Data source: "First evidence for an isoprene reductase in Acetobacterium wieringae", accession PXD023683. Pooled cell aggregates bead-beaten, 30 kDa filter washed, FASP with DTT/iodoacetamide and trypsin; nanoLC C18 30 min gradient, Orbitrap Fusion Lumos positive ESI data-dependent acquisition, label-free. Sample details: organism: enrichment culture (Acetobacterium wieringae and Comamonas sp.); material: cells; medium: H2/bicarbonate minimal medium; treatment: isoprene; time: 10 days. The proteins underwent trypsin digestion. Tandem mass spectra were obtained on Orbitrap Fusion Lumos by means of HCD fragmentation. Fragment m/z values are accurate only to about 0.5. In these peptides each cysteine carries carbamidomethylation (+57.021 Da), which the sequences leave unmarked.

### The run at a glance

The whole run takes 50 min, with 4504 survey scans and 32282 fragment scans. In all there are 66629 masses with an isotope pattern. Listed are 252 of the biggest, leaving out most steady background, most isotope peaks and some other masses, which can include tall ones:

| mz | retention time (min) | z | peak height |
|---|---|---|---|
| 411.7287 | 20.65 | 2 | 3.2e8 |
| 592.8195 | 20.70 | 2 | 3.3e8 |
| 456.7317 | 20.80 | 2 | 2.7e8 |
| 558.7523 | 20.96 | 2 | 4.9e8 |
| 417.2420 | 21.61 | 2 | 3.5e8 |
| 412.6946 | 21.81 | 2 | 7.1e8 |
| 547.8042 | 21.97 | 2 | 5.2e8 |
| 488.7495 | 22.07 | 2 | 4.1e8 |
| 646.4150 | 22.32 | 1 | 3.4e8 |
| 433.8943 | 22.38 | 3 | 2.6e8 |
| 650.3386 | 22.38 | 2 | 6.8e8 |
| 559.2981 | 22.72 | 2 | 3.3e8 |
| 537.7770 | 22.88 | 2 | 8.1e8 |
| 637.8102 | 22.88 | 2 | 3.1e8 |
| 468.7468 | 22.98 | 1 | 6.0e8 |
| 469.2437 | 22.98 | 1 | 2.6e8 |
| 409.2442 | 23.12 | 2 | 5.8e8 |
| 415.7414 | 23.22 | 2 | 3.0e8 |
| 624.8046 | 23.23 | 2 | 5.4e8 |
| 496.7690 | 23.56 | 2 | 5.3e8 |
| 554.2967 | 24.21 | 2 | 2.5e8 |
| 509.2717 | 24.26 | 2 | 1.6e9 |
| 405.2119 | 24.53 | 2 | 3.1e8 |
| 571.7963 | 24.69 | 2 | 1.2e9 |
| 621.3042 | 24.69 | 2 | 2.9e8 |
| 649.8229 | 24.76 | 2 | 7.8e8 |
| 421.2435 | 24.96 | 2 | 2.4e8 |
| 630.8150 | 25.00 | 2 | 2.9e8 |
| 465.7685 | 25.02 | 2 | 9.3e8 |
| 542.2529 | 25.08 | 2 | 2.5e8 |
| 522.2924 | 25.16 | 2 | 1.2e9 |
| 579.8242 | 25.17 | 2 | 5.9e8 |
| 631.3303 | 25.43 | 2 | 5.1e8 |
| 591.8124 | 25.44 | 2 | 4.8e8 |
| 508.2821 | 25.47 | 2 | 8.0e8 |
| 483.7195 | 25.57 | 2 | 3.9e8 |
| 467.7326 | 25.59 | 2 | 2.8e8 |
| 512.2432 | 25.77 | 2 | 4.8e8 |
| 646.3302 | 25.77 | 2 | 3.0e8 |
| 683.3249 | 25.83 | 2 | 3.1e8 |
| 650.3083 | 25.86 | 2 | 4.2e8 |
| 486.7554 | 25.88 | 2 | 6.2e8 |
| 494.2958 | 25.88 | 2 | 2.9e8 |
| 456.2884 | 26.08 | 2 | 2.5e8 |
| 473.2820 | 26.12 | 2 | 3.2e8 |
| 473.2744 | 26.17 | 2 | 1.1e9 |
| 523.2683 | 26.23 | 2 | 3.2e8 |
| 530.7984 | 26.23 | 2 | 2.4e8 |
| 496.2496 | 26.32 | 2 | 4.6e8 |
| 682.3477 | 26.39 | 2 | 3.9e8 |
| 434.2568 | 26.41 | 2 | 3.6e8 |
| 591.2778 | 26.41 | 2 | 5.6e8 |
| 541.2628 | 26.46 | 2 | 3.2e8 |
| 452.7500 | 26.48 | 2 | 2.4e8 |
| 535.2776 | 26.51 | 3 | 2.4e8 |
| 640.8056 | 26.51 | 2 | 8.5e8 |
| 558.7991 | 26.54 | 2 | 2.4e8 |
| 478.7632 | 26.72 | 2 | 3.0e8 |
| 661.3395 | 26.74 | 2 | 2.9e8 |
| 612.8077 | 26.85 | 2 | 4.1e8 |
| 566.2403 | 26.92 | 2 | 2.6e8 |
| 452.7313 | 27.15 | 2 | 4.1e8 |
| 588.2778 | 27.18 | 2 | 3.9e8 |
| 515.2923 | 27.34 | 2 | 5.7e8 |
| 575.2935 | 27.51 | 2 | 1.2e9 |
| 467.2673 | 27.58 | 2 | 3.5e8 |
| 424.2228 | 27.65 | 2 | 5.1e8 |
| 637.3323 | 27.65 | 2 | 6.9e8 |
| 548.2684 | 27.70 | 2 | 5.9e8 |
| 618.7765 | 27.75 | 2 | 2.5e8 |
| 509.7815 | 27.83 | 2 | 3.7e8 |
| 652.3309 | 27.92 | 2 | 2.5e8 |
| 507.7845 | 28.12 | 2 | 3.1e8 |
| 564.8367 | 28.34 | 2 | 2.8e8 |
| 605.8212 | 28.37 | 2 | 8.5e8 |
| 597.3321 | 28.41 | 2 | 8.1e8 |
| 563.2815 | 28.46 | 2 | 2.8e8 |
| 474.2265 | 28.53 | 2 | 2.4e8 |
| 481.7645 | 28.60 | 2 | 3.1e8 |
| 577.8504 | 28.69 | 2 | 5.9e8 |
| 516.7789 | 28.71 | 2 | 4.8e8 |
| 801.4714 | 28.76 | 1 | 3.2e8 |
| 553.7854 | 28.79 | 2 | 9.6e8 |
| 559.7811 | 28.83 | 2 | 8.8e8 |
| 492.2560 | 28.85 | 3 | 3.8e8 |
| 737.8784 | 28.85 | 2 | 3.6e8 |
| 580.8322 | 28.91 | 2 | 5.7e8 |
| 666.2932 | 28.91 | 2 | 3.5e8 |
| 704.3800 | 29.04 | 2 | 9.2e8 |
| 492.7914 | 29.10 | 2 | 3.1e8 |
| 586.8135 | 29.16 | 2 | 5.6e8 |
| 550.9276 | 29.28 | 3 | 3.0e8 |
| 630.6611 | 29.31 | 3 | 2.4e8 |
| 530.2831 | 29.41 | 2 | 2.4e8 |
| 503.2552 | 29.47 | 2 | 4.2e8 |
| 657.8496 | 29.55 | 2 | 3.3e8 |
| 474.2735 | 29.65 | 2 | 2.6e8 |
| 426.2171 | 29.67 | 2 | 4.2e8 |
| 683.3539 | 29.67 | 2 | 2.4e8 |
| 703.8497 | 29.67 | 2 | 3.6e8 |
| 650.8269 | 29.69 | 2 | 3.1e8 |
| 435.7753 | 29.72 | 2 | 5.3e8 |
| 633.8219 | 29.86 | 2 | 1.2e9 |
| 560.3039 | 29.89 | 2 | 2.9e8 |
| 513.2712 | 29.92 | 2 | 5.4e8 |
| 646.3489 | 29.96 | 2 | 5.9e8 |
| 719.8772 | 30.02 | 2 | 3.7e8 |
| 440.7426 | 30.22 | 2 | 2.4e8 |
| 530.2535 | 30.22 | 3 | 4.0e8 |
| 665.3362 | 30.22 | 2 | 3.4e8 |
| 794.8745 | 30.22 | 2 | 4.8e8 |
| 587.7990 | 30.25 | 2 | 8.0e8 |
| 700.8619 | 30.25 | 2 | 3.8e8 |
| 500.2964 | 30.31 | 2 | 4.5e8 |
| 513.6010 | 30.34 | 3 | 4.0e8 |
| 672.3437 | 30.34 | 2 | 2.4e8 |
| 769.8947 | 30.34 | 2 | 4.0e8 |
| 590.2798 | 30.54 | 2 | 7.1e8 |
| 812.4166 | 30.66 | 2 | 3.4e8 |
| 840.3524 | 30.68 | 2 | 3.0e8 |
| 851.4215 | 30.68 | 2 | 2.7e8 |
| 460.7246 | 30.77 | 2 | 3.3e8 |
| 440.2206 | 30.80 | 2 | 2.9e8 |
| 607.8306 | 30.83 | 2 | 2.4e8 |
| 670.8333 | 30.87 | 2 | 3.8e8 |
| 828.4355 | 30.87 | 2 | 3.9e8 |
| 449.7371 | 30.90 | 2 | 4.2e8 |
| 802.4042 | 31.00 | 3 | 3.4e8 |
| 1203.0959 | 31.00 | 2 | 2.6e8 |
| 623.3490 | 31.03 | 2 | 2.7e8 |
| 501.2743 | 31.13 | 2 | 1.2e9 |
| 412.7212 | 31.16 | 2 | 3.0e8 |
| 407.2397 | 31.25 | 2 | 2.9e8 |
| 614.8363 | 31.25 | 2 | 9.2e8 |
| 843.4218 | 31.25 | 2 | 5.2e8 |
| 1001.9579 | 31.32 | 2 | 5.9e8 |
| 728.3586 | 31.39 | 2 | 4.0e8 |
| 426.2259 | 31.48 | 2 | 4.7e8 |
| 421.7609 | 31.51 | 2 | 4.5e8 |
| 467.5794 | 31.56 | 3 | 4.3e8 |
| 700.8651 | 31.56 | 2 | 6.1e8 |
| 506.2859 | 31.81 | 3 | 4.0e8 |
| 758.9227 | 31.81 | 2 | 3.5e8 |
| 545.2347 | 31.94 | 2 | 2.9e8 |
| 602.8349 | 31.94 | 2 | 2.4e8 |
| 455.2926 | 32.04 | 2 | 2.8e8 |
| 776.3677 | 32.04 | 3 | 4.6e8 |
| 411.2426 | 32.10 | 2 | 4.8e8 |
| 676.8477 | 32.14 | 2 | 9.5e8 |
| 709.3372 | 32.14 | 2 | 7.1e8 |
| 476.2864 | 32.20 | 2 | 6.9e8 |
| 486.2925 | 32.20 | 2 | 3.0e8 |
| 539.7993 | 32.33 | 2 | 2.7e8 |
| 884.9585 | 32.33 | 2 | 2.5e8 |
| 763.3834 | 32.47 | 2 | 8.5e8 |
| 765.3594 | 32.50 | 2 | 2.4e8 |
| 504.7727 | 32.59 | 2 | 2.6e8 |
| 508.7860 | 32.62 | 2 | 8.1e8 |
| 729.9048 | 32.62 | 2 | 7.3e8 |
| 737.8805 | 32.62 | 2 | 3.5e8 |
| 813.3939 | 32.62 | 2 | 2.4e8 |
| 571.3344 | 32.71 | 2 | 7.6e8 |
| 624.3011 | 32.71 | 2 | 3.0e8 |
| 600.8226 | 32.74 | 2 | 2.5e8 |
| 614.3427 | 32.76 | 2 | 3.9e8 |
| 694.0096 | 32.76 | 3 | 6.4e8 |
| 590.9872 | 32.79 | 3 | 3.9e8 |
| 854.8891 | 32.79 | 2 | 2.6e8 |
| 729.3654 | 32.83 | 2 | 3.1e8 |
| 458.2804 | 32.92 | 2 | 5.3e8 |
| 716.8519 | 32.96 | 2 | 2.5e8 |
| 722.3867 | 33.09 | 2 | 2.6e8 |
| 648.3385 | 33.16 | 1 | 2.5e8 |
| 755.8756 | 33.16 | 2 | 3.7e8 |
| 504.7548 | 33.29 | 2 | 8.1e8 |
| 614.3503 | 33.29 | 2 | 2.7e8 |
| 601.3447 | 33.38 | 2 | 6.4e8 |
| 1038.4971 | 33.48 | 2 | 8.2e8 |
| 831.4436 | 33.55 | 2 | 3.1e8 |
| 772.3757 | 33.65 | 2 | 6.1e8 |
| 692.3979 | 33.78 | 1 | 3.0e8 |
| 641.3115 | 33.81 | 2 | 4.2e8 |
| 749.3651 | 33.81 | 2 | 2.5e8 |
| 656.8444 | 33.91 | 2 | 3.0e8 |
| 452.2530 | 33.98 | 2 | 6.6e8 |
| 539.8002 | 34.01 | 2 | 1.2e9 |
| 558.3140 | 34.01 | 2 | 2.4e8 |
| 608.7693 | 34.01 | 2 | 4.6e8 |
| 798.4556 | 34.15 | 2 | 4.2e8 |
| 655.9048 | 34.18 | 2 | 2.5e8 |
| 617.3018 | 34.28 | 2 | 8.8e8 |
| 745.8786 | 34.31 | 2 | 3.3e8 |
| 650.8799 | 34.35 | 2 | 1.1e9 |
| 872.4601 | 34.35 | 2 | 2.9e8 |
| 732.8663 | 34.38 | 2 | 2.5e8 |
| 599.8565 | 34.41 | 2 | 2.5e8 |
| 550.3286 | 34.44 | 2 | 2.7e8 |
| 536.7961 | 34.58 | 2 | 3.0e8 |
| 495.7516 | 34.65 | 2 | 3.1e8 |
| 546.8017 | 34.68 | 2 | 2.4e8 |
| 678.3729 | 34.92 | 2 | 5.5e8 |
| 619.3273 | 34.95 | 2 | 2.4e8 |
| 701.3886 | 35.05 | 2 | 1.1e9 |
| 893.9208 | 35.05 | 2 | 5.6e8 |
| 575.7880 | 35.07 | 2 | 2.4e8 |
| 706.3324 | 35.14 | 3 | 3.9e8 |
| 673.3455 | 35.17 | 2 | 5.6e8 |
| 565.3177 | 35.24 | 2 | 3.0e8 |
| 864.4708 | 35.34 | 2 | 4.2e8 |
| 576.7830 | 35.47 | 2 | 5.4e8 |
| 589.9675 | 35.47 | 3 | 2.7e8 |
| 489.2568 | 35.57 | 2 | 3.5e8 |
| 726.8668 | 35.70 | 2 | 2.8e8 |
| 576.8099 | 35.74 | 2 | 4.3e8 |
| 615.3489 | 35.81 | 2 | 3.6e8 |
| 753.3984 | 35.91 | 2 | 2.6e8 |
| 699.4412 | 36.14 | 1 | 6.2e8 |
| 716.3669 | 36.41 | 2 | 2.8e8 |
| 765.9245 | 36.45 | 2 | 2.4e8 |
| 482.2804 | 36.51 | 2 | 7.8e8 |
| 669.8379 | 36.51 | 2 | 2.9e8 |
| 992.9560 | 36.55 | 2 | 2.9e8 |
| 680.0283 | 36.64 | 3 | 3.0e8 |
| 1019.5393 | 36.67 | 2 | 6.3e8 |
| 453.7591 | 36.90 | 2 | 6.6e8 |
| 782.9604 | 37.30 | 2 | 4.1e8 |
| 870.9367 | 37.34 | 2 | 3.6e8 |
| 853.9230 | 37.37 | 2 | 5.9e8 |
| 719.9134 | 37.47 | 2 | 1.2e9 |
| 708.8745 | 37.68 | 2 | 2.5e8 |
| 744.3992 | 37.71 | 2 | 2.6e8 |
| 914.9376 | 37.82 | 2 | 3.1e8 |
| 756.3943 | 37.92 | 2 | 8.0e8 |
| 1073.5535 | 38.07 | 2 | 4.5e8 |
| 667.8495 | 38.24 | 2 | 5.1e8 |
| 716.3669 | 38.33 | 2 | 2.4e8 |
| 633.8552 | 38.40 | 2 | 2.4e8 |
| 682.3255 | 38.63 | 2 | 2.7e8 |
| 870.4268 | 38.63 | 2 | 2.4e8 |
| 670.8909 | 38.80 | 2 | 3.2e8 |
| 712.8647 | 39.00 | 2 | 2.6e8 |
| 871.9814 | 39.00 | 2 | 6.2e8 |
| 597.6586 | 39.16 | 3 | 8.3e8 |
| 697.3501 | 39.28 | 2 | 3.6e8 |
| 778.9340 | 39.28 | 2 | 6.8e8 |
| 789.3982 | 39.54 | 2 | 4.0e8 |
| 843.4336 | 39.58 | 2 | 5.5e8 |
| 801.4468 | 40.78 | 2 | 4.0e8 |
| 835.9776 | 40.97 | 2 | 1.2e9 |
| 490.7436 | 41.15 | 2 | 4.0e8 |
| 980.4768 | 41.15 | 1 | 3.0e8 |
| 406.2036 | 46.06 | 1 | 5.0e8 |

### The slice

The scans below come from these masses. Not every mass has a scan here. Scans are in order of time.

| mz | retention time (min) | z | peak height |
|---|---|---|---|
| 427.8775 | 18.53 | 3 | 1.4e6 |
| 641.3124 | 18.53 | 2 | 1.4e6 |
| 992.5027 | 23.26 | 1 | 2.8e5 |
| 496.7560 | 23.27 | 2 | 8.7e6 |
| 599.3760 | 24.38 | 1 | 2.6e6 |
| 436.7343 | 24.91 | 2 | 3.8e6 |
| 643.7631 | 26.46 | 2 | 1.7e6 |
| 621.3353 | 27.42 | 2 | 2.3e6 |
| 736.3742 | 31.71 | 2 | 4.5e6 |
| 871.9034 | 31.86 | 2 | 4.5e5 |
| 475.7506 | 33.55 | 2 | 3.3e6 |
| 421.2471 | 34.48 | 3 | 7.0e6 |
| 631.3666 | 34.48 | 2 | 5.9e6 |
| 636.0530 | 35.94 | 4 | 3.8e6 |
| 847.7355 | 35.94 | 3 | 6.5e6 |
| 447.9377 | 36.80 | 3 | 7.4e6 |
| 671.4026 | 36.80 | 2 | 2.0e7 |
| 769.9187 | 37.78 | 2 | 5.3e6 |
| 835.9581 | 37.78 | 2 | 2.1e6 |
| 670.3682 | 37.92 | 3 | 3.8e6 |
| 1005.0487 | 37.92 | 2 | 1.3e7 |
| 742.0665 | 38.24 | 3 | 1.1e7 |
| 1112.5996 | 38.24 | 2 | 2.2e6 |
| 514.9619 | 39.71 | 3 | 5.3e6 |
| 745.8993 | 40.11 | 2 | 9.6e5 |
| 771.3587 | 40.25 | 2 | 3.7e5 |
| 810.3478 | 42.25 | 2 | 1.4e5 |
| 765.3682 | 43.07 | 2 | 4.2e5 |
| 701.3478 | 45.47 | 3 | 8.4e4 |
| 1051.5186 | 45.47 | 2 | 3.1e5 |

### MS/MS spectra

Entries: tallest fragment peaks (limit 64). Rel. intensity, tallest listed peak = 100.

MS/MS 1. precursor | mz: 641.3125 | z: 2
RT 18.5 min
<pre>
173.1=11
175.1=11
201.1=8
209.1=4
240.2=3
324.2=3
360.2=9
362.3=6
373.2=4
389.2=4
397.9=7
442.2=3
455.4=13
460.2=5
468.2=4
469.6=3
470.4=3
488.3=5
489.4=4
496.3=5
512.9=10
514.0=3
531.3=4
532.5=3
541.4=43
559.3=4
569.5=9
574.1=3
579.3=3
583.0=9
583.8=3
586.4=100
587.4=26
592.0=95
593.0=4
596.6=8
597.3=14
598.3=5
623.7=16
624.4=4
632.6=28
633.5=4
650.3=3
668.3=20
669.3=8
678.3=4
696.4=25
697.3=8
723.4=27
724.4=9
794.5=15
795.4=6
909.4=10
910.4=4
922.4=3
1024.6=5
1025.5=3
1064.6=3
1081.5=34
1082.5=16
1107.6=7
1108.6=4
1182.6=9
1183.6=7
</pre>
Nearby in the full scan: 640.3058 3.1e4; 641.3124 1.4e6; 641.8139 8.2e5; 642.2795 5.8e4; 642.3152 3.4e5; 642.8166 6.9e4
Explained peaks: a2 = 173.1, y1 = 175.1, b2 = 201.1, b3-H2O = 240.2, y3 = 360.2, y6++ = 362.3, b4 = 373.2, y8++ = 455.4, a5 = 460.2, b5-H2O = 470.4, b5 = 488.3, y9++ = 512.9, a6 = 531.3, y10++ = 541.4, b6 = 559.3, y11-H2O++ = 583.0, y5 = 586.4, y5 13C = 587.4, y11++ = 592.0, parent-H2O++ = 632.6, a7 = 668.3, b7-H2O = 678.3, b7 = 696.4, b7 13C = 697.3, y6 = 723.4, y6 13C = 724.4, y7 = 794.5, y7 13C = 795.4, y8 = 909.4, y8 13C = 910.4, b9 = 922.4, y9 = 1024.6, y9 13C = 1025.5, y10-NH3 = 1064.6, y10 = 1081.5, y10 13C = 1082.5, b11 = 1107.6, b11 13C = 1108.6, y11 = 1182.6, y11 13C = 1183.6
Candidates, best first:
#1 VTGDDAHPEGKR (firm, 99%)

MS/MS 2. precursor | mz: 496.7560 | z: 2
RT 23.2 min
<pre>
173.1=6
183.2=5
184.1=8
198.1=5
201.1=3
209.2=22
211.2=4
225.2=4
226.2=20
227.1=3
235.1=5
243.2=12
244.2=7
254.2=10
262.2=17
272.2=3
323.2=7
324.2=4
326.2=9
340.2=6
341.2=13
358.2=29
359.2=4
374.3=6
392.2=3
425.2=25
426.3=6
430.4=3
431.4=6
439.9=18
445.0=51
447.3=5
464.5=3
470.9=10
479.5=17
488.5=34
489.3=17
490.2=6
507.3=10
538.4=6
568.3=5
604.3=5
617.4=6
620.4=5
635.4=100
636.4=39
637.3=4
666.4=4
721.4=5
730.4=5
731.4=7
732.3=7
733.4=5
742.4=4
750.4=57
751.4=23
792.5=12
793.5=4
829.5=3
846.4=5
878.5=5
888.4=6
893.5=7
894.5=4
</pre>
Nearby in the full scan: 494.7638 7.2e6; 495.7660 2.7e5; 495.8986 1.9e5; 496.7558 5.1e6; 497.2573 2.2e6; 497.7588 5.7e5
Explained peaks: b2-H2O = 225.2, b2-NH3 = 226.2, b2 = 243.2, y2 = 262.2, b3-H2O = 340.2, b3-NH3 = 341.2, b3 = 358.2, b3 13C = 359.2, y3 = 425.2, y3 13C = 426.3, y7++ = 439.9, y4 = 538.4, b5 = 568.3, y5-H2O = 617.4, y5 = 635.4, y5 13C = 636.4, b6 = 731.4, y6-H2O = 732.3, y6 = 750.4, y6 13C = 751.4, b7-NH3 = 829.5, b7 = 846.4, y7 = 878.5
Candidates, best first:
#1 NKDPLYDK (firm, 99%)

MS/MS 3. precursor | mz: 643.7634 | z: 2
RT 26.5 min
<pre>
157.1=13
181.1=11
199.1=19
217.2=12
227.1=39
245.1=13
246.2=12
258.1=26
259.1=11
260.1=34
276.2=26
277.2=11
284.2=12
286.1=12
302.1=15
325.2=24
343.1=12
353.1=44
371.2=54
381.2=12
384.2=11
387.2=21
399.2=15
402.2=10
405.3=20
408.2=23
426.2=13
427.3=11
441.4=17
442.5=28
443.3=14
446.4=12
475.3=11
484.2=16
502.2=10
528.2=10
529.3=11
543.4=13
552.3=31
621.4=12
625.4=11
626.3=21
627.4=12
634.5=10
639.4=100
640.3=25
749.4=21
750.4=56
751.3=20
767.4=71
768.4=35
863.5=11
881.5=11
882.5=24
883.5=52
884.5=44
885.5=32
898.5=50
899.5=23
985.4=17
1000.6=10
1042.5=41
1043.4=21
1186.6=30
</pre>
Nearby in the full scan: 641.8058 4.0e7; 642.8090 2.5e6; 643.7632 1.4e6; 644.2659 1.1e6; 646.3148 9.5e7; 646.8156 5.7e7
Explained peaks: a2 = 217.2, b2-H2O = 227.1, b2 = 245.1, y2-H2O = 258.1, y2 = 276.2, b3-H2O = 284.2, b3 = 302.1, b4-H2O = 371.2, y3 = 405.3, b5-H2O = 502.2, y4 = 552.3, y5 = 639.4, y5 13C = 640.3, y6-NH3 = 750.4, y6-NH3 13C = 751.3, y6 = 767.4, y6 13C = 768.4, y7 = 898.5, y7 13C = 899.5, y8 = 985.4, y9 = 1042.5, y9 13C = 1043.4
Candidates, best first:
#1 EDGSMQSFEEK (firm, 99%)

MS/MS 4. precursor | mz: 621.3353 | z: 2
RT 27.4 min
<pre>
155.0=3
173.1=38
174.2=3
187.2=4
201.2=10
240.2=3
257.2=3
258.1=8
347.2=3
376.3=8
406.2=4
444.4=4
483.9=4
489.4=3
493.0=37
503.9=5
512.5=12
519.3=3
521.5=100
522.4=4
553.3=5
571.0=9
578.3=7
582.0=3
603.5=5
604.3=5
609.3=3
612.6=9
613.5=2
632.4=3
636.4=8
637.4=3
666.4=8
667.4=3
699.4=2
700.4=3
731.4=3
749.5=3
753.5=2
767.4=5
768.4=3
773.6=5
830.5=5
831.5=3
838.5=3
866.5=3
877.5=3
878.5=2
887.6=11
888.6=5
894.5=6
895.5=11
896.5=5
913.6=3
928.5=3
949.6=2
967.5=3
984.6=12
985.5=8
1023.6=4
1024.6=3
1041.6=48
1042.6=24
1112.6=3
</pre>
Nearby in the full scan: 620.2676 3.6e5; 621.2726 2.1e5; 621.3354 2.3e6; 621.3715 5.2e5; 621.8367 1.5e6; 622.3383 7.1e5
Explained peaks: a2 = 173.1, b2 = 201.2, b3-H2O = 240.2, y2-H2O = 257.2, y3 = 376.3, y8++ = 444.4, y4 = 489.4, y9++ = 493.0, y10-H2O++ = 512.5, y10++ = 521.5, y11++ = 571.0, a7 = 578.3, parent-H2O++ = 612.6, y5 = 636.4, y5 13C = 637.4, b8 = 753.5, y6 = 773.6, y7 = 830.5, y7 13C = 831.5, a9 = 838.5, b9 = 866.5, y8 = 887.6, y8 13C = 888.6, b10-H2O = 949.6, y9 = 984.6, y9 13C = 985.5, y10-H2O = 1023.6, y10 = 1041.6, y10 13C = 1042.6
Candidates, best first:
#1 TVGPGGHFLTQK (firm, 99%)

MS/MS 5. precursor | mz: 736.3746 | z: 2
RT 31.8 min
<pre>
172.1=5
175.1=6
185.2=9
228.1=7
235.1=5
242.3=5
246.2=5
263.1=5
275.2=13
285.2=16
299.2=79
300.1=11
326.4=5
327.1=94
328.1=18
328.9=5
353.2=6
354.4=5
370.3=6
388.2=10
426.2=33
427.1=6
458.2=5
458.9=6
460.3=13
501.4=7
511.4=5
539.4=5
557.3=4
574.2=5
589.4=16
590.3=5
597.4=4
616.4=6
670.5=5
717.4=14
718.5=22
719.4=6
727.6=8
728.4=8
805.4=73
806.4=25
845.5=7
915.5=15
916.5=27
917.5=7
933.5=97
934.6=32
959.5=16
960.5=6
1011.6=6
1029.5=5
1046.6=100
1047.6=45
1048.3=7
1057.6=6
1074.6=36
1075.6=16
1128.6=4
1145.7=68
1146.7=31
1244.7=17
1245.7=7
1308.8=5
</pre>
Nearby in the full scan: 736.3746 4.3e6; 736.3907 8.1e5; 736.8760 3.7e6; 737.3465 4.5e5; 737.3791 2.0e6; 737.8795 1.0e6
Explained peaks: y1 = 175.1, y2-H2O = 228.1, y2 = 246.2, a2 = 299.2, b2 = 327.1, b3 = 426.2, b3 13C = 427.1, y4 = 460.3, a4 = 511.4, b4 = 539.4, y5 = 589.4, y5 13C = 590.3, y6 = 718.5, y6 13C = 719.4, y7 = 805.4, y7 13C = 806.4, y8-H2O = 915.5, y8-NH3 = 916.5, y8-NH3 13C = 917.5, y8 = 933.5, y8 13C = 934.6, y9-NH3 = 1029.5, y9 = 1046.6, y9 13C = 1047.6, y10-NH3 = 1128.6, y10 = 1145.7, y10 13C = 1146.7, y11 = 1308.8
Candidates, best first:
#1 YYVIQSEETLAR (firm, 99%)

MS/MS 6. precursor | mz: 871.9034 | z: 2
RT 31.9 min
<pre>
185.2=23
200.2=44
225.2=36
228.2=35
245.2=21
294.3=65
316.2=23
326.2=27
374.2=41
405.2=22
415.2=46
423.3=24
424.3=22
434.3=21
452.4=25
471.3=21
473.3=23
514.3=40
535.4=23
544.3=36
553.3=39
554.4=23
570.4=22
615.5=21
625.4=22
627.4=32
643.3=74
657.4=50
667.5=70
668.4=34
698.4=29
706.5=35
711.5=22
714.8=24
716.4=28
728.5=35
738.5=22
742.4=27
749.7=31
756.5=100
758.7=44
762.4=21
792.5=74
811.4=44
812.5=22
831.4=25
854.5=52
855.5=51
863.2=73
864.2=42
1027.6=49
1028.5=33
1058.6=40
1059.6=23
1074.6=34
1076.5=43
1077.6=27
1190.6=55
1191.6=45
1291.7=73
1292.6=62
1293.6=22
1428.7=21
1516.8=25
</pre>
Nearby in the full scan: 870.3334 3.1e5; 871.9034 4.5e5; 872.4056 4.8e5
Explained peaks: a2 = 200.2, b2 = 228.2, y2 = 294.3, y3-H2O = 405.2, y3 = 423.3, b4-H2O = 434.3, b4 = 452.4, y9++ = 514.3, b5-H2O = 535.4, b5 = 553.3, y4 = 570.4, y5 = 667.5, y5 13C = 668.4, b6-H2O = 698.4, y12++ = 714.8, b6 = 716.4, y13++ = 758.7, y7 = 811.4, y7 13C = 812.5, parent-H2O++ = 863.2, y9 = 1027.6, y9 13C = 1028.5, b10 = 1076.5, b10 13C = 1077.6, y10 = 1190.6, y10 13C = 1191.6, y11 = 1291.7, y11 13C = 1292.6, y12 = 1428.7
Candidates, best first:
#1 NLSHTYSEGSPFEFK (firm, 99%)

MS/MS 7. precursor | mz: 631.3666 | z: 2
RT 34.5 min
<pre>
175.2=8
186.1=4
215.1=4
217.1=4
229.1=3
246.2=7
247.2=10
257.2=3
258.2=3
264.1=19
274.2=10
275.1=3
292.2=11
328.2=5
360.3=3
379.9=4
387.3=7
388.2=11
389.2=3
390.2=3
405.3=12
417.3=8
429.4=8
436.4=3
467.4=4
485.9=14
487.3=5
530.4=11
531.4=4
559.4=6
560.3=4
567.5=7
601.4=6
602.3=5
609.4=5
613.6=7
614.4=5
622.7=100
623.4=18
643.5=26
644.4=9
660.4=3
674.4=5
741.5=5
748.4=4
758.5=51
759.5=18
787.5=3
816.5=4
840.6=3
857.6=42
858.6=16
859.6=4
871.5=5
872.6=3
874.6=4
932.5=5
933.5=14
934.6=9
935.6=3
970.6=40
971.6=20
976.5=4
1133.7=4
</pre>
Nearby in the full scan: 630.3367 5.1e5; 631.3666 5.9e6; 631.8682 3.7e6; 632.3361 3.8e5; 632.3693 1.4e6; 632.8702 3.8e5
Explained peaks: y1 = 175.2, a2 = 264.1, b2-H2O = 274.2, b2 = 292.2, y6++ = 379.9, b3-H2O = 387.3, b3-NH3 = 388.2, b3-NH3 13C = 389.2, b3 = 405.3, y3 = 417.3, y7++ = 429.4, y8++ = 485.9, b4-NH3 = 487.3, y4 = 530.4, y4 13C = 531.4, y9++ = 567.5, b5-H2O = 601.4, parent-H2O++ = 622.7, y5 = 643.5, y5 13C = 644.4, y6-NH3 = 741.5, y6 = 758.5, y6 13C = 759.5, y7-NH3 = 840.6, y7 = 857.6, y7 13C = 858.6, y8 = 970.6, y8 13C = 971.6, y9 = 1133.7
Candidates, best first:
#1 QYLVDLLNKR (firm, 99%)

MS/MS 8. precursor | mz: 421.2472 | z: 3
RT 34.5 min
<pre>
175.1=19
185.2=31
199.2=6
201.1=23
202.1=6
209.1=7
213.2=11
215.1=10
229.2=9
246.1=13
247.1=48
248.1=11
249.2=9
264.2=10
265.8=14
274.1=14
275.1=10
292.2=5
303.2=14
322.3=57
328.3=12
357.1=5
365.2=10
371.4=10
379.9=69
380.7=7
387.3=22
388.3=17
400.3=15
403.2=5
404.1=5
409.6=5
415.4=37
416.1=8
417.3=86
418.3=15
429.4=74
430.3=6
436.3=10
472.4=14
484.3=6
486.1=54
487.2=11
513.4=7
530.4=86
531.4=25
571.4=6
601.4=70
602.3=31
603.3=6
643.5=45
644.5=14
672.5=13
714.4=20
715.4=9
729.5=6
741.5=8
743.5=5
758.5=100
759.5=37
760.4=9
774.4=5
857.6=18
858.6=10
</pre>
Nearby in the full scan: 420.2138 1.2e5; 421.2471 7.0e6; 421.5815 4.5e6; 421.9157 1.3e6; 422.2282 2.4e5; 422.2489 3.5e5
The same neutral mass as scan 7, in a different charge state and at about the same time. Recurring here: scan 7's y3, y4, y5, y6, y6++, y7, y7++ and y8++.
Explained peaks: y1 = 175.1, y3++ = 209.1, a2 = 264.2, y4++ = 265.8, b2-H2O = 274.1, b2 = 292.2, y2 = 303.2, y5++ = 322.3, y6++ = 379.9, b3-H2O = 387.3, y3-NH3 = 400.3, parent-H2O+++ = 415.4, y3 = 417.3, y3 13C = 418.3, y7++ = 429.4, y8++ = 486.1, y4-NH3 = 513.4, y4 = 530.4, y4 13C = 531.4, b5-H2O = 601.4, b5-H2O 13C = 602.3, y5 = 643.5, y5 13C = 644.5, b6-H2O = 714.4, b6-H2O 13C = 715.4, y6-NH3 = 741.5, y6 = 758.5, y6 13C = 759.5, y7 = 857.6, y7 13C = 858.6
Candidates, best first:
#1 QYLVDLLNKR (firm, 99%)

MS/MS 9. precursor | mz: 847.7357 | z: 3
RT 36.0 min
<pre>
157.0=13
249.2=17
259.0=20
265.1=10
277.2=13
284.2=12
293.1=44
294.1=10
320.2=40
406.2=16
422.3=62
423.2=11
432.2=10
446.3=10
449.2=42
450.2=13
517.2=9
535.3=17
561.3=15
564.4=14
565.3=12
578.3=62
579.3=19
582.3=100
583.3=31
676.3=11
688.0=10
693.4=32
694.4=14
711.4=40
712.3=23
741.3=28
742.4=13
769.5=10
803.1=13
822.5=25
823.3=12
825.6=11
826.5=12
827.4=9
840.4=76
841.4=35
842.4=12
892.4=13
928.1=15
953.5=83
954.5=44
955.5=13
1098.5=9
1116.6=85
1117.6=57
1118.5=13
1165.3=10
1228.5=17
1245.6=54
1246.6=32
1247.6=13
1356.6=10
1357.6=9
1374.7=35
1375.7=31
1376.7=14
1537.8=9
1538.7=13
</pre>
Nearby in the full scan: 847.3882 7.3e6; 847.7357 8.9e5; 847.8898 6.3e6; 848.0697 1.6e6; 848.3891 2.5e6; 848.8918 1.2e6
Explained peaks: y1-H2O = 157.0, y4 = 446.3, y5 = 561.3, y6 = 676.3, y14++ = 803.1, b14++ = 825.6, y8 = 892.4, y16++ = 928.1, y19-H2O++ = 1098.5, y20++ = 1165.3
Candidates, best first:
#1 LVDEMVHLGIIEYHTDDDGVDR (good, 90%)

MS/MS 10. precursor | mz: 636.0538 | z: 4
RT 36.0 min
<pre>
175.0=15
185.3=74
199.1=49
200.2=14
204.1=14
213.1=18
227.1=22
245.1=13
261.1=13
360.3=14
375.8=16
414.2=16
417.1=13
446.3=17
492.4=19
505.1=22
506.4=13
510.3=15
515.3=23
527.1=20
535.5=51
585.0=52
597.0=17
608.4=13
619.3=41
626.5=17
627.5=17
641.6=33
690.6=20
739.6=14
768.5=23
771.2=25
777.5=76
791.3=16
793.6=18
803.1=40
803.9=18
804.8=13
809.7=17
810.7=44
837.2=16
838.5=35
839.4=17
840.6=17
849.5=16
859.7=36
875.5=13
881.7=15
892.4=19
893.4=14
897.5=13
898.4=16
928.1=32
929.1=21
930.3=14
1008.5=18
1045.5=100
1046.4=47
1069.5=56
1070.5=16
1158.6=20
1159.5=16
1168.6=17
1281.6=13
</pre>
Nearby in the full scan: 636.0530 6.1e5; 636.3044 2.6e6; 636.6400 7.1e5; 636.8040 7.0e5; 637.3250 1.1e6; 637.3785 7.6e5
Same neutral mass as scan 9, at another charge and at about the same time. The peaks in common include scan 9's y4, y8, y14++ and y16++.
Explained peaks: y1 = 175.0, a2 = 185.3, b2 = 213.1, y4 = 446.3, y9++ = 515.3, y10++ = 597.0, y16+++ = 619.3, y20+++ = 777.5, y7 = 791.3, y14++ = 803.1, y15++ = 859.7, y8 = 892.4, y16++ = 928.1
Candidates, best first:
#1 LVDEMVHLGIIEYHTDDDGVDR (firm, 99%)

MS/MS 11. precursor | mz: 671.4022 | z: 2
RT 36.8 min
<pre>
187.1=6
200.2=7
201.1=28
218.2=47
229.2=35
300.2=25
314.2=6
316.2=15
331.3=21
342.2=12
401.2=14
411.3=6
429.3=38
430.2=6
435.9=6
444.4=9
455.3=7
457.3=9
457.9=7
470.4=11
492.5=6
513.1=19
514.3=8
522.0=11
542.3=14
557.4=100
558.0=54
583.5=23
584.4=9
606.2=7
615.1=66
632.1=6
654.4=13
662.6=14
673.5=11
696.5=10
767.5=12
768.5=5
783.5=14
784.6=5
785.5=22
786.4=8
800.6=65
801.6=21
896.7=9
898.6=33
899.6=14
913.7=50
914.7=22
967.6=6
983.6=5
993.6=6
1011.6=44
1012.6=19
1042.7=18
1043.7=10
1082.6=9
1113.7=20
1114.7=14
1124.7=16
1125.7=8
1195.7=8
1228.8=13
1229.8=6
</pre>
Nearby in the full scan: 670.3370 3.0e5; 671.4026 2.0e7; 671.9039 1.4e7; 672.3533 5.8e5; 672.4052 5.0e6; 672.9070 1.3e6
Explained peaks: y2-H2O = 200.2, a2 or y2-NH3 = 201.1, y2 = 218.2, b2 = 229.2, b3 = 300.2, y3-NH3 = 314.2, y3 = 331.3, y7++ or a4 = 401.2, b4-H2O = 411.3, b4 = 429.3, b4 13C = 430.2, y4 = 444.4, y8++ = 457.3, y9-H2O++ = 513.1, y9++ = 522.0, b5 = 542.3, y5 = 557.4, y11++ = 615.1, y6-H2O = 654.4, parent-H2O++ = 662.6, b7-H2O = 767.5, y7-NH3 = 783.5, y7-NH3 13C = 784.6, b7 = 785.5, b7 13C = 786.4, y7 = 800.6, y7 13C = 801.6, y8-NH3 = 896.7, b8 = 898.6, b8 13C = 899.6, y8 = 913.7, y8 13C = 914.7, a9 = 983.6, b9-H2O = 993.6, b9 = 1011.6, b9 13C = 1012.6, y9 = 1042.7, y9 13C = 1043.7, y10 = 1113.7, y10 13C = 1114.7, b10 = 1124.7, b10 13C = 1125.7, b11 = 1195.7, y11 = 1228.8, y11 13C = 1229.8
Candidates, best first:
#1 LDAELKDLLLAK (firm, 99%)

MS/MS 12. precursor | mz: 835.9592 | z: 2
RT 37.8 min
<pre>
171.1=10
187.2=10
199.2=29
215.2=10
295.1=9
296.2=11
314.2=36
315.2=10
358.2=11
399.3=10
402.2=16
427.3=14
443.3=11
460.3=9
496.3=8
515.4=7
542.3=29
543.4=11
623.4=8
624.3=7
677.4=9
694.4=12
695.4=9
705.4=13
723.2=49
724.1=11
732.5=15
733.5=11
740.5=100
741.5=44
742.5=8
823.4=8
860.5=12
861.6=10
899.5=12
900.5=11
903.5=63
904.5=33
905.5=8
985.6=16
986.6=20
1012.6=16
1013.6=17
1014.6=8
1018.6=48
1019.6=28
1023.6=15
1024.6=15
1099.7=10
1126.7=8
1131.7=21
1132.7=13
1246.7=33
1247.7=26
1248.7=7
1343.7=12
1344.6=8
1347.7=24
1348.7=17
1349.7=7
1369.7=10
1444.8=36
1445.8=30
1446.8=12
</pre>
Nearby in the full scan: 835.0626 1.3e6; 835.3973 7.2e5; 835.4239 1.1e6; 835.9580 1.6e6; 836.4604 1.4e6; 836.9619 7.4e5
Explained peaks: a2 = 199.2, a3 = 296.2, y4 = 402.2, y5 = 515.4, y13++ = 723.2, y7 = 740.5, y7 13C = 741.5, y8 = 903.5, y8 13C = 904.5, y9 = 1018.6, y9 13C = 1019.6, y10 = 1131.7, y10 13C = 1132.7, y11 = 1246.7, y11 13C = 1247.7, y12 = 1347.7, y12 13C = 1348.7, y13 = 1444.8, y13 13C = 1445.8
Candidates, best first:
#1 LIPTDLDYPQIGGLR (firm, 99%)

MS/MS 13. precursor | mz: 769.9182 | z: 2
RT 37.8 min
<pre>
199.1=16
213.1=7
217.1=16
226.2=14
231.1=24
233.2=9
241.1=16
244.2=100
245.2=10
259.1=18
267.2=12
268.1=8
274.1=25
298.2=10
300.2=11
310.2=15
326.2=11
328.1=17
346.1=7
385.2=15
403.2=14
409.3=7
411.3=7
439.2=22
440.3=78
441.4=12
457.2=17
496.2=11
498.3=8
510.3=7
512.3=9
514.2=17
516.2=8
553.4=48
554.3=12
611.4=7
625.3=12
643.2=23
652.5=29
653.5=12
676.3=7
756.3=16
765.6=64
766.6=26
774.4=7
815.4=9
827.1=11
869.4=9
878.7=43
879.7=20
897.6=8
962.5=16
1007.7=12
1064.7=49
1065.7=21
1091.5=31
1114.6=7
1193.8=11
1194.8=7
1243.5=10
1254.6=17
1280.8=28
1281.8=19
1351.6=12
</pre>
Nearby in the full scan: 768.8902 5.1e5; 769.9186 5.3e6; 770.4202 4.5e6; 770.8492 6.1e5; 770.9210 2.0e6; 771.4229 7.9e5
Explained peaks: y2-H2O = 226.2, a2 = 231.1, b2-H2O = 241.1, y2 = 244.2, b2 = 259.1, y3-NH3 = 326.2, b3-H2O = 328.1, b3 = 346.1, y4 = 440.3, y4 13C = 441.4, b4-H2O = 457.2, b5-H2O = 514.2, y5 = 553.4, y5 13C = 554.3, b6-H2O = 643.2, y6 = 652.5, y6 13C = 653.5, b7-H2O = 756.3, y7 = 765.6, y7 13C = 766.6, b7 = 774.4, b8-H2O = 869.4, y8 = 878.7, y8 13C = 879.7, y9 = 1007.7, y10 = 1064.7, y10 13C = 1065.7, y11 = 1193.8, y11 13C = 1194.8, y12 = 1280.8, y12 13C = 1281.8
Candidates, best first:
#1 EESEGEILVLPVPK (firm, 99%)

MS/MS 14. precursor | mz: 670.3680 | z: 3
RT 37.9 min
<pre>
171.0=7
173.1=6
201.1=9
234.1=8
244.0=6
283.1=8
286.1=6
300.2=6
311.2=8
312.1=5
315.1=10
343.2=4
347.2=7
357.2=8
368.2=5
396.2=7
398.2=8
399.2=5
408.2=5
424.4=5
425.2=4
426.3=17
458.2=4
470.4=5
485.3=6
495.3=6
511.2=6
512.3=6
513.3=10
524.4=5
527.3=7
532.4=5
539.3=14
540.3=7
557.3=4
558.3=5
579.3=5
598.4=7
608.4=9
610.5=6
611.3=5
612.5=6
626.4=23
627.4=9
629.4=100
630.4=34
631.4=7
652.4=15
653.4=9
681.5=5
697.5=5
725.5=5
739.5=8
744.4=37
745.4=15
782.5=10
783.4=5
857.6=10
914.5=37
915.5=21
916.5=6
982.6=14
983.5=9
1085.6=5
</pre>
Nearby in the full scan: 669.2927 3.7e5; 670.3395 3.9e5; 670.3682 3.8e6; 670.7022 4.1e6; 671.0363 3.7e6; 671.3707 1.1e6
Explained peaks: a2 = 173.1, b2 = 201.1, y2 = 234.1, y6++ = 315.1, y3 = 347.2, b5 = 470.4, b6 = 527.3, y5 = 532.4, b12-H2O++ = 539.3, a7 = 598.4, b7-H2O = 608.4, b7 = 626.4, b7 13C = 627.4, y6 = 629.4, y6 13C = 630.4, b8 or b16++ = 739.5, y7 = 744.4, y7 13C = 745.4, a9 = 782.5, y8 = 857.6, y9 = 914.5, y9 13C = 915.5, b11 = 982.6, b11 13C = 983.5
Candidates, best first:
#1 ISPTAGVIADGLGIDPGQISK (firm, 99%)

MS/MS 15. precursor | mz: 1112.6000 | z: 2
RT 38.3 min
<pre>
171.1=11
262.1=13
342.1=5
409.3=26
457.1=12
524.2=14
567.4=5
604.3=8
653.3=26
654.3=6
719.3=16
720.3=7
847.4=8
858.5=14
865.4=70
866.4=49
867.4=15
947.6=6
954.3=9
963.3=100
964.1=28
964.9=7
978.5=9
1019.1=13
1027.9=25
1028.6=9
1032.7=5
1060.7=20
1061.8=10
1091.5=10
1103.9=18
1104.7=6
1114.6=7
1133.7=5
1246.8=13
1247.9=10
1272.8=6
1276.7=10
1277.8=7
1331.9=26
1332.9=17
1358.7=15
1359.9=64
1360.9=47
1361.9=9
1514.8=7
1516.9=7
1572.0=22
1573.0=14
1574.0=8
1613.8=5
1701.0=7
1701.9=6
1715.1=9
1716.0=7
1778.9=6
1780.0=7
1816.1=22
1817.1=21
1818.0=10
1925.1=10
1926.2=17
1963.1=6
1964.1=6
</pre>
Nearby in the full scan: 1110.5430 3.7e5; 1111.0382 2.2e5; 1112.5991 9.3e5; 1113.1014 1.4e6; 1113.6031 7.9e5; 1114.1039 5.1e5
Explained peaks: b2 = 171.1, y2 = 262.1, y3 = 409.3, y4 = 524.2, b11++ = 567.4, y5 = 653.3, y5 13C = 654.3, y7-H2O = 847.4, y7 = 865.4, y7 13C = 866.4, y17++ = 963.3, y8 = 978.5, y18++ = 1027.9, y9 = 1091.5, parent-H2O++ = 1103.9, b11 = 1133.7, b12 = 1246.8, b12 13C = 1247.9, y12 = 1358.7, b13 = 1359.9, b13 13C = 1360.9, y13 = 1514.8, b15 = 1572.0, b15 13C = 1573.0, y14 = 1613.8, b16 = 1701.0, b16 13C = 1701.9, y15 = 1715.1, y15 13C = 1716.0, b17 = 1816.1, b17 13C = 1817.1, y17 = 1925.1, b18 = 1963.1, b18 13C = 1964.1
Candidates, best first:
#1 GIEPITVRPGILLPDEDFDK (firm, 99%)

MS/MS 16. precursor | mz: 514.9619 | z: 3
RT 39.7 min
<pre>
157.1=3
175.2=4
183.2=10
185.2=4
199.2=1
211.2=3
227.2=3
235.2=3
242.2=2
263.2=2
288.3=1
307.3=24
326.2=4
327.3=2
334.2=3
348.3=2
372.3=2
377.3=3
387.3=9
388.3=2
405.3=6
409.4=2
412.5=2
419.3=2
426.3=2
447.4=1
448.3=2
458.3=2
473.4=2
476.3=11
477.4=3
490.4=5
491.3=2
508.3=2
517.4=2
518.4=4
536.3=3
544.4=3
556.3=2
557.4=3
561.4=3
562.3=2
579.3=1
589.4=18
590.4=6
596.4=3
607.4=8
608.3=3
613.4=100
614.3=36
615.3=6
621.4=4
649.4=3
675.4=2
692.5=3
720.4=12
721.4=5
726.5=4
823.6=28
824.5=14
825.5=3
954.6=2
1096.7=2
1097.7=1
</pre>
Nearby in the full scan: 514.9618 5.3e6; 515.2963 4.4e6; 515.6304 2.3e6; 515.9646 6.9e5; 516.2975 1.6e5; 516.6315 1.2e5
Explained peaks: y1 = 175.2, b2 = 185.2, y5++ = 307.3, b3 = 348.3, y3 = 387.3, y3 13C = 388.3, b4 = 447.4, a5 = 490.4, b5 = 518.4, a6 = 561.4, b6 = 589.4, b6 13C = 590.4, y5-NH3 = 596.4, y5 = 613.4, y5 13C = 614.3, b7 = 720.4, b7 13C = 721.4, y6 = 726.5, y7 = 823.6, y7 13C = 824.5, y8 = 954.6, y10 = 1096.7, y10 13C = 1097.7
Candidates, best first:
#1 IAYVAAMPIPEVIR (firm, 99%)

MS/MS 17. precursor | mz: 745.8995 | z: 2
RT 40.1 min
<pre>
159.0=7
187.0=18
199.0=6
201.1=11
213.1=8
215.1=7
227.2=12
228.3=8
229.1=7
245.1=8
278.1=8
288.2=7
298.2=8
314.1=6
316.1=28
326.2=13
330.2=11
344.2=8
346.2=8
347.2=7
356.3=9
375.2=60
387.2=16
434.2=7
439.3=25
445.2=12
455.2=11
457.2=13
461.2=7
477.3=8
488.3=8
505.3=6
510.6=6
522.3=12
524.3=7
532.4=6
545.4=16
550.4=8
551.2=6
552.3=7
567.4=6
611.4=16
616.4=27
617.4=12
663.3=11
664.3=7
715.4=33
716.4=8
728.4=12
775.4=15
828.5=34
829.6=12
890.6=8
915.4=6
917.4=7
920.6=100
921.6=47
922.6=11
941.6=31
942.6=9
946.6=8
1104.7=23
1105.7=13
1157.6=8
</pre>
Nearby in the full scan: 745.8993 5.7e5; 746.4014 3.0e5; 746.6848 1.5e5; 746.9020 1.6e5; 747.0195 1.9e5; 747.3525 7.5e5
Explained peaks: a2 = 159.0, b2 = 187.0, y2 = 278.1, a3 = 288.2, b3-H2O = 298.2, b3 = 316.1, y3 = 375.2, b4 = 387.2, y4 = 488.3, a5 = 522.3, y5 = 545.4, b5 = 550.4, y6 = 616.4, y6 13C = 617.4, b6 = 663.3, y7 = 715.4, y7 13C = 716.4, y8 = 828.5, y8 13C = 829.6, y9 = 941.6, y9 13C = 942.6, b9 = 946.6, y10 = 1104.7, y10 13C = 1105.7
Candidates, best first:
#1 ADEAYLLVAGLPMK (firm, 99%)

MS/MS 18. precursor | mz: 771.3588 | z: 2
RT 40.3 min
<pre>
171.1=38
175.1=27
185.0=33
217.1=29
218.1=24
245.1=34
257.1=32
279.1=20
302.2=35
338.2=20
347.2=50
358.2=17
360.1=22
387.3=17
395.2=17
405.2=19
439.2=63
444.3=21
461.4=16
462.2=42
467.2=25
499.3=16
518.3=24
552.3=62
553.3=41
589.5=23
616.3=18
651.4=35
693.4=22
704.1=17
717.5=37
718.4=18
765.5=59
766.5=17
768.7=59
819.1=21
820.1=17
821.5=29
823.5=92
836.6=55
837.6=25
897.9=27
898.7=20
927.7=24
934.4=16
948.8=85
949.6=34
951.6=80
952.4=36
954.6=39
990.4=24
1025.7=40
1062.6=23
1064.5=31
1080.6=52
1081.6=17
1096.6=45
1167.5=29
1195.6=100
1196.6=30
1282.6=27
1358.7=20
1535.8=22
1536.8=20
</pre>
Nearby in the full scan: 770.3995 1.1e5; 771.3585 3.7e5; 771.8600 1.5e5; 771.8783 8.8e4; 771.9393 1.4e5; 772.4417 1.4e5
Explained peaks: no assignments
Candidates, best first: not identified

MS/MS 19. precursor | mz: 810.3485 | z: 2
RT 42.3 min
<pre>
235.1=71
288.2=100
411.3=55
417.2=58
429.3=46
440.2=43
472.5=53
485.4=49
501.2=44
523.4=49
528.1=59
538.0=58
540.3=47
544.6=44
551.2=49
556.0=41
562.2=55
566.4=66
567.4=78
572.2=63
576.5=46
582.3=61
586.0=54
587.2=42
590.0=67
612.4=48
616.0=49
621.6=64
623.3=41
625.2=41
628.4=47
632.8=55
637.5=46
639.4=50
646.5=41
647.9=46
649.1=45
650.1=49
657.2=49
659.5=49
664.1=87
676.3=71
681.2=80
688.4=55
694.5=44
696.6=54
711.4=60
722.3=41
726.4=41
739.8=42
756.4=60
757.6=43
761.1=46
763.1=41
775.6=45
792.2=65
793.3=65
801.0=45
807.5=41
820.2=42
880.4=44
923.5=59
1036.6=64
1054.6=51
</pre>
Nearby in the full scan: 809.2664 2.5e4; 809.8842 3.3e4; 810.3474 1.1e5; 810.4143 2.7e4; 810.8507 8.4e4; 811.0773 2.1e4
Explained peaks: no assignments
Candidates, best first: no confident match

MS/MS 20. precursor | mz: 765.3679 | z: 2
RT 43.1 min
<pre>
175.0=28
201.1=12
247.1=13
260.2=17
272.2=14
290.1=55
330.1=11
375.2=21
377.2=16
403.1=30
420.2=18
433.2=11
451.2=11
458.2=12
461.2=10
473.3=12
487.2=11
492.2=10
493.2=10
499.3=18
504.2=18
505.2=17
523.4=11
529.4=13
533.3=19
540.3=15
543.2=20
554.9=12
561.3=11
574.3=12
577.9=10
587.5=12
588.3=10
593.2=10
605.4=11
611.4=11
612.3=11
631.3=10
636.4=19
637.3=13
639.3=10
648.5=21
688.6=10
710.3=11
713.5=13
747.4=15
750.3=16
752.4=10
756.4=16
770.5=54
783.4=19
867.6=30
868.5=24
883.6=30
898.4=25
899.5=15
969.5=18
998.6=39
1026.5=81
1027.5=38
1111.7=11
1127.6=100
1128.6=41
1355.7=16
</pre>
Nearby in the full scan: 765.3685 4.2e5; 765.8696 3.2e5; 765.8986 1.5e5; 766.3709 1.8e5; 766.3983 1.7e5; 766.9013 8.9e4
Explained peaks: b1 = 175.0, y2 = 260.2, b2 = 290.1, a3 = 375.2, b3 = 403.1, y4 = 473.3, b4 = 504.2, a5 = 533.3, b5-H2O = 543.2, b5 = 561.3, y5 = 636.4, b7 = 747.4, parent-H2O++ = 756.4, y6 = 783.4, y7 = 898.4, y7 13C = 899.5, y8 = 969.5, y9 = 1026.5, y9 13C = 1027.5, y10 = 1127.6, y10 13C = 1128.6, y12 = 1355.7
Candidates, best first:
#1 [Carbamyl]-MDITGADFYNVLK (good, 85%)
#2 none of these (speculative, 15%)

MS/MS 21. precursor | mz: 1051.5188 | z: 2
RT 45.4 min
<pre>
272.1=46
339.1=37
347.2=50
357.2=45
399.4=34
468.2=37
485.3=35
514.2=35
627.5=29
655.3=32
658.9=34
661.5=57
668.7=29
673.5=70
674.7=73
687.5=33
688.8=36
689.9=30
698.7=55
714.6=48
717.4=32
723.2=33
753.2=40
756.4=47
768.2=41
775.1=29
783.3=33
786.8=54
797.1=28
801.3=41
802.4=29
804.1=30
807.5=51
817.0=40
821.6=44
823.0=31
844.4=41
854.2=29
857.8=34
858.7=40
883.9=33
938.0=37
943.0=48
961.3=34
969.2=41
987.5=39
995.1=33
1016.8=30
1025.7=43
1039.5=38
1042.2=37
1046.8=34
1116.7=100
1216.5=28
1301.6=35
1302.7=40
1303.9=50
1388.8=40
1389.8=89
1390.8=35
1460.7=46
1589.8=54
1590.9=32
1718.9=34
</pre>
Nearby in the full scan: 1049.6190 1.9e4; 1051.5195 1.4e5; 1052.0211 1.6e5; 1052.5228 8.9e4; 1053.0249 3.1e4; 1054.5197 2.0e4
Explained peaks: b3 = 272.1, y3 = 347.2, b5 = 514.2, y6 = 673.5, b7 = 714.6, y7 = 786.8, b8 = 801.3, y8 = 857.8, b9 = 987.5, b10 = 1116.7, y11 = 1301.6, y12 = 1388.8
Candidates, best first:
#1 N[Deamidated]GVLEEASWEEALNLVAEK (good, 85%)
#2 none of these (speculative, 15%)

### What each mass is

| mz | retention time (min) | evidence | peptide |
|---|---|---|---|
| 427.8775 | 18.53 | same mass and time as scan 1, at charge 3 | VTGDDAHPEGKR |
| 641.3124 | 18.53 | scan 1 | VTGDDAHPEGKR |
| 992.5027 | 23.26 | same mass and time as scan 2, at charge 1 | NKDPLYDK |
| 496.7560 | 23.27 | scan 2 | NKDPLYDK |
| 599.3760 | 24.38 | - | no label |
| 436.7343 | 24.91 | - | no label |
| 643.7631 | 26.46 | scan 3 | EDGSMQSFEEK |
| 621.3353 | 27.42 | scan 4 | TVGPGGHFLTQK |
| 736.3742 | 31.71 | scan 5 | YYVIQSEETLAR |
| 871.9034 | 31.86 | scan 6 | NLSHTYSEGSPFEFK |
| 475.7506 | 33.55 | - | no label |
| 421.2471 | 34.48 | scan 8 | QYLVDLLNKR |
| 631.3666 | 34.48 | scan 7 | QYLVDLLNKR |
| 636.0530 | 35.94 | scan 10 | LVDEMVHLGIIEYHTDDDGVDR |
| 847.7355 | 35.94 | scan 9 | LVDEMVHLGIIEYHTDDDGVDR |
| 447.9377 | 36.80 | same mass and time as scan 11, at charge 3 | LDAELKDLLLAK |
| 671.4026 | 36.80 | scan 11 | LDAELKDLLLAK |
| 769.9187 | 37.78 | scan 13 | EESEGEILVLPVPK |
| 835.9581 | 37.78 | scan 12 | LIPTDLDYPQIGGLR |
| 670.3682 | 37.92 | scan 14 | ISPTAGVIADGLGIDPGQISK |
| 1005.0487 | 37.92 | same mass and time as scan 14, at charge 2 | ISPTAGVIADGLGIDPGQISK |
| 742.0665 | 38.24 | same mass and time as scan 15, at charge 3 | GIEPITVRPGILLPDEDFDK |
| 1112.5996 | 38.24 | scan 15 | GIEPITVRPGILLPDEDFDK |
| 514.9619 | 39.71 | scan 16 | IAYVAAMPIPEVIR |
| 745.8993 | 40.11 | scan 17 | ADEAYLLVAGLPMK |
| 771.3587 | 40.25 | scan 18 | no label |
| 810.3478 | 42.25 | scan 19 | no label |
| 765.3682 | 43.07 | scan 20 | [Carbamyl]-MDITGADFYNVLK |
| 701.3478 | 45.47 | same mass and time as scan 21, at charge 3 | N[Deamidated]GVLEEASWEEALNLVAEK |
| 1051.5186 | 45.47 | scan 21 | N[Deamidated]GVLEEASWEEALNLVAEK |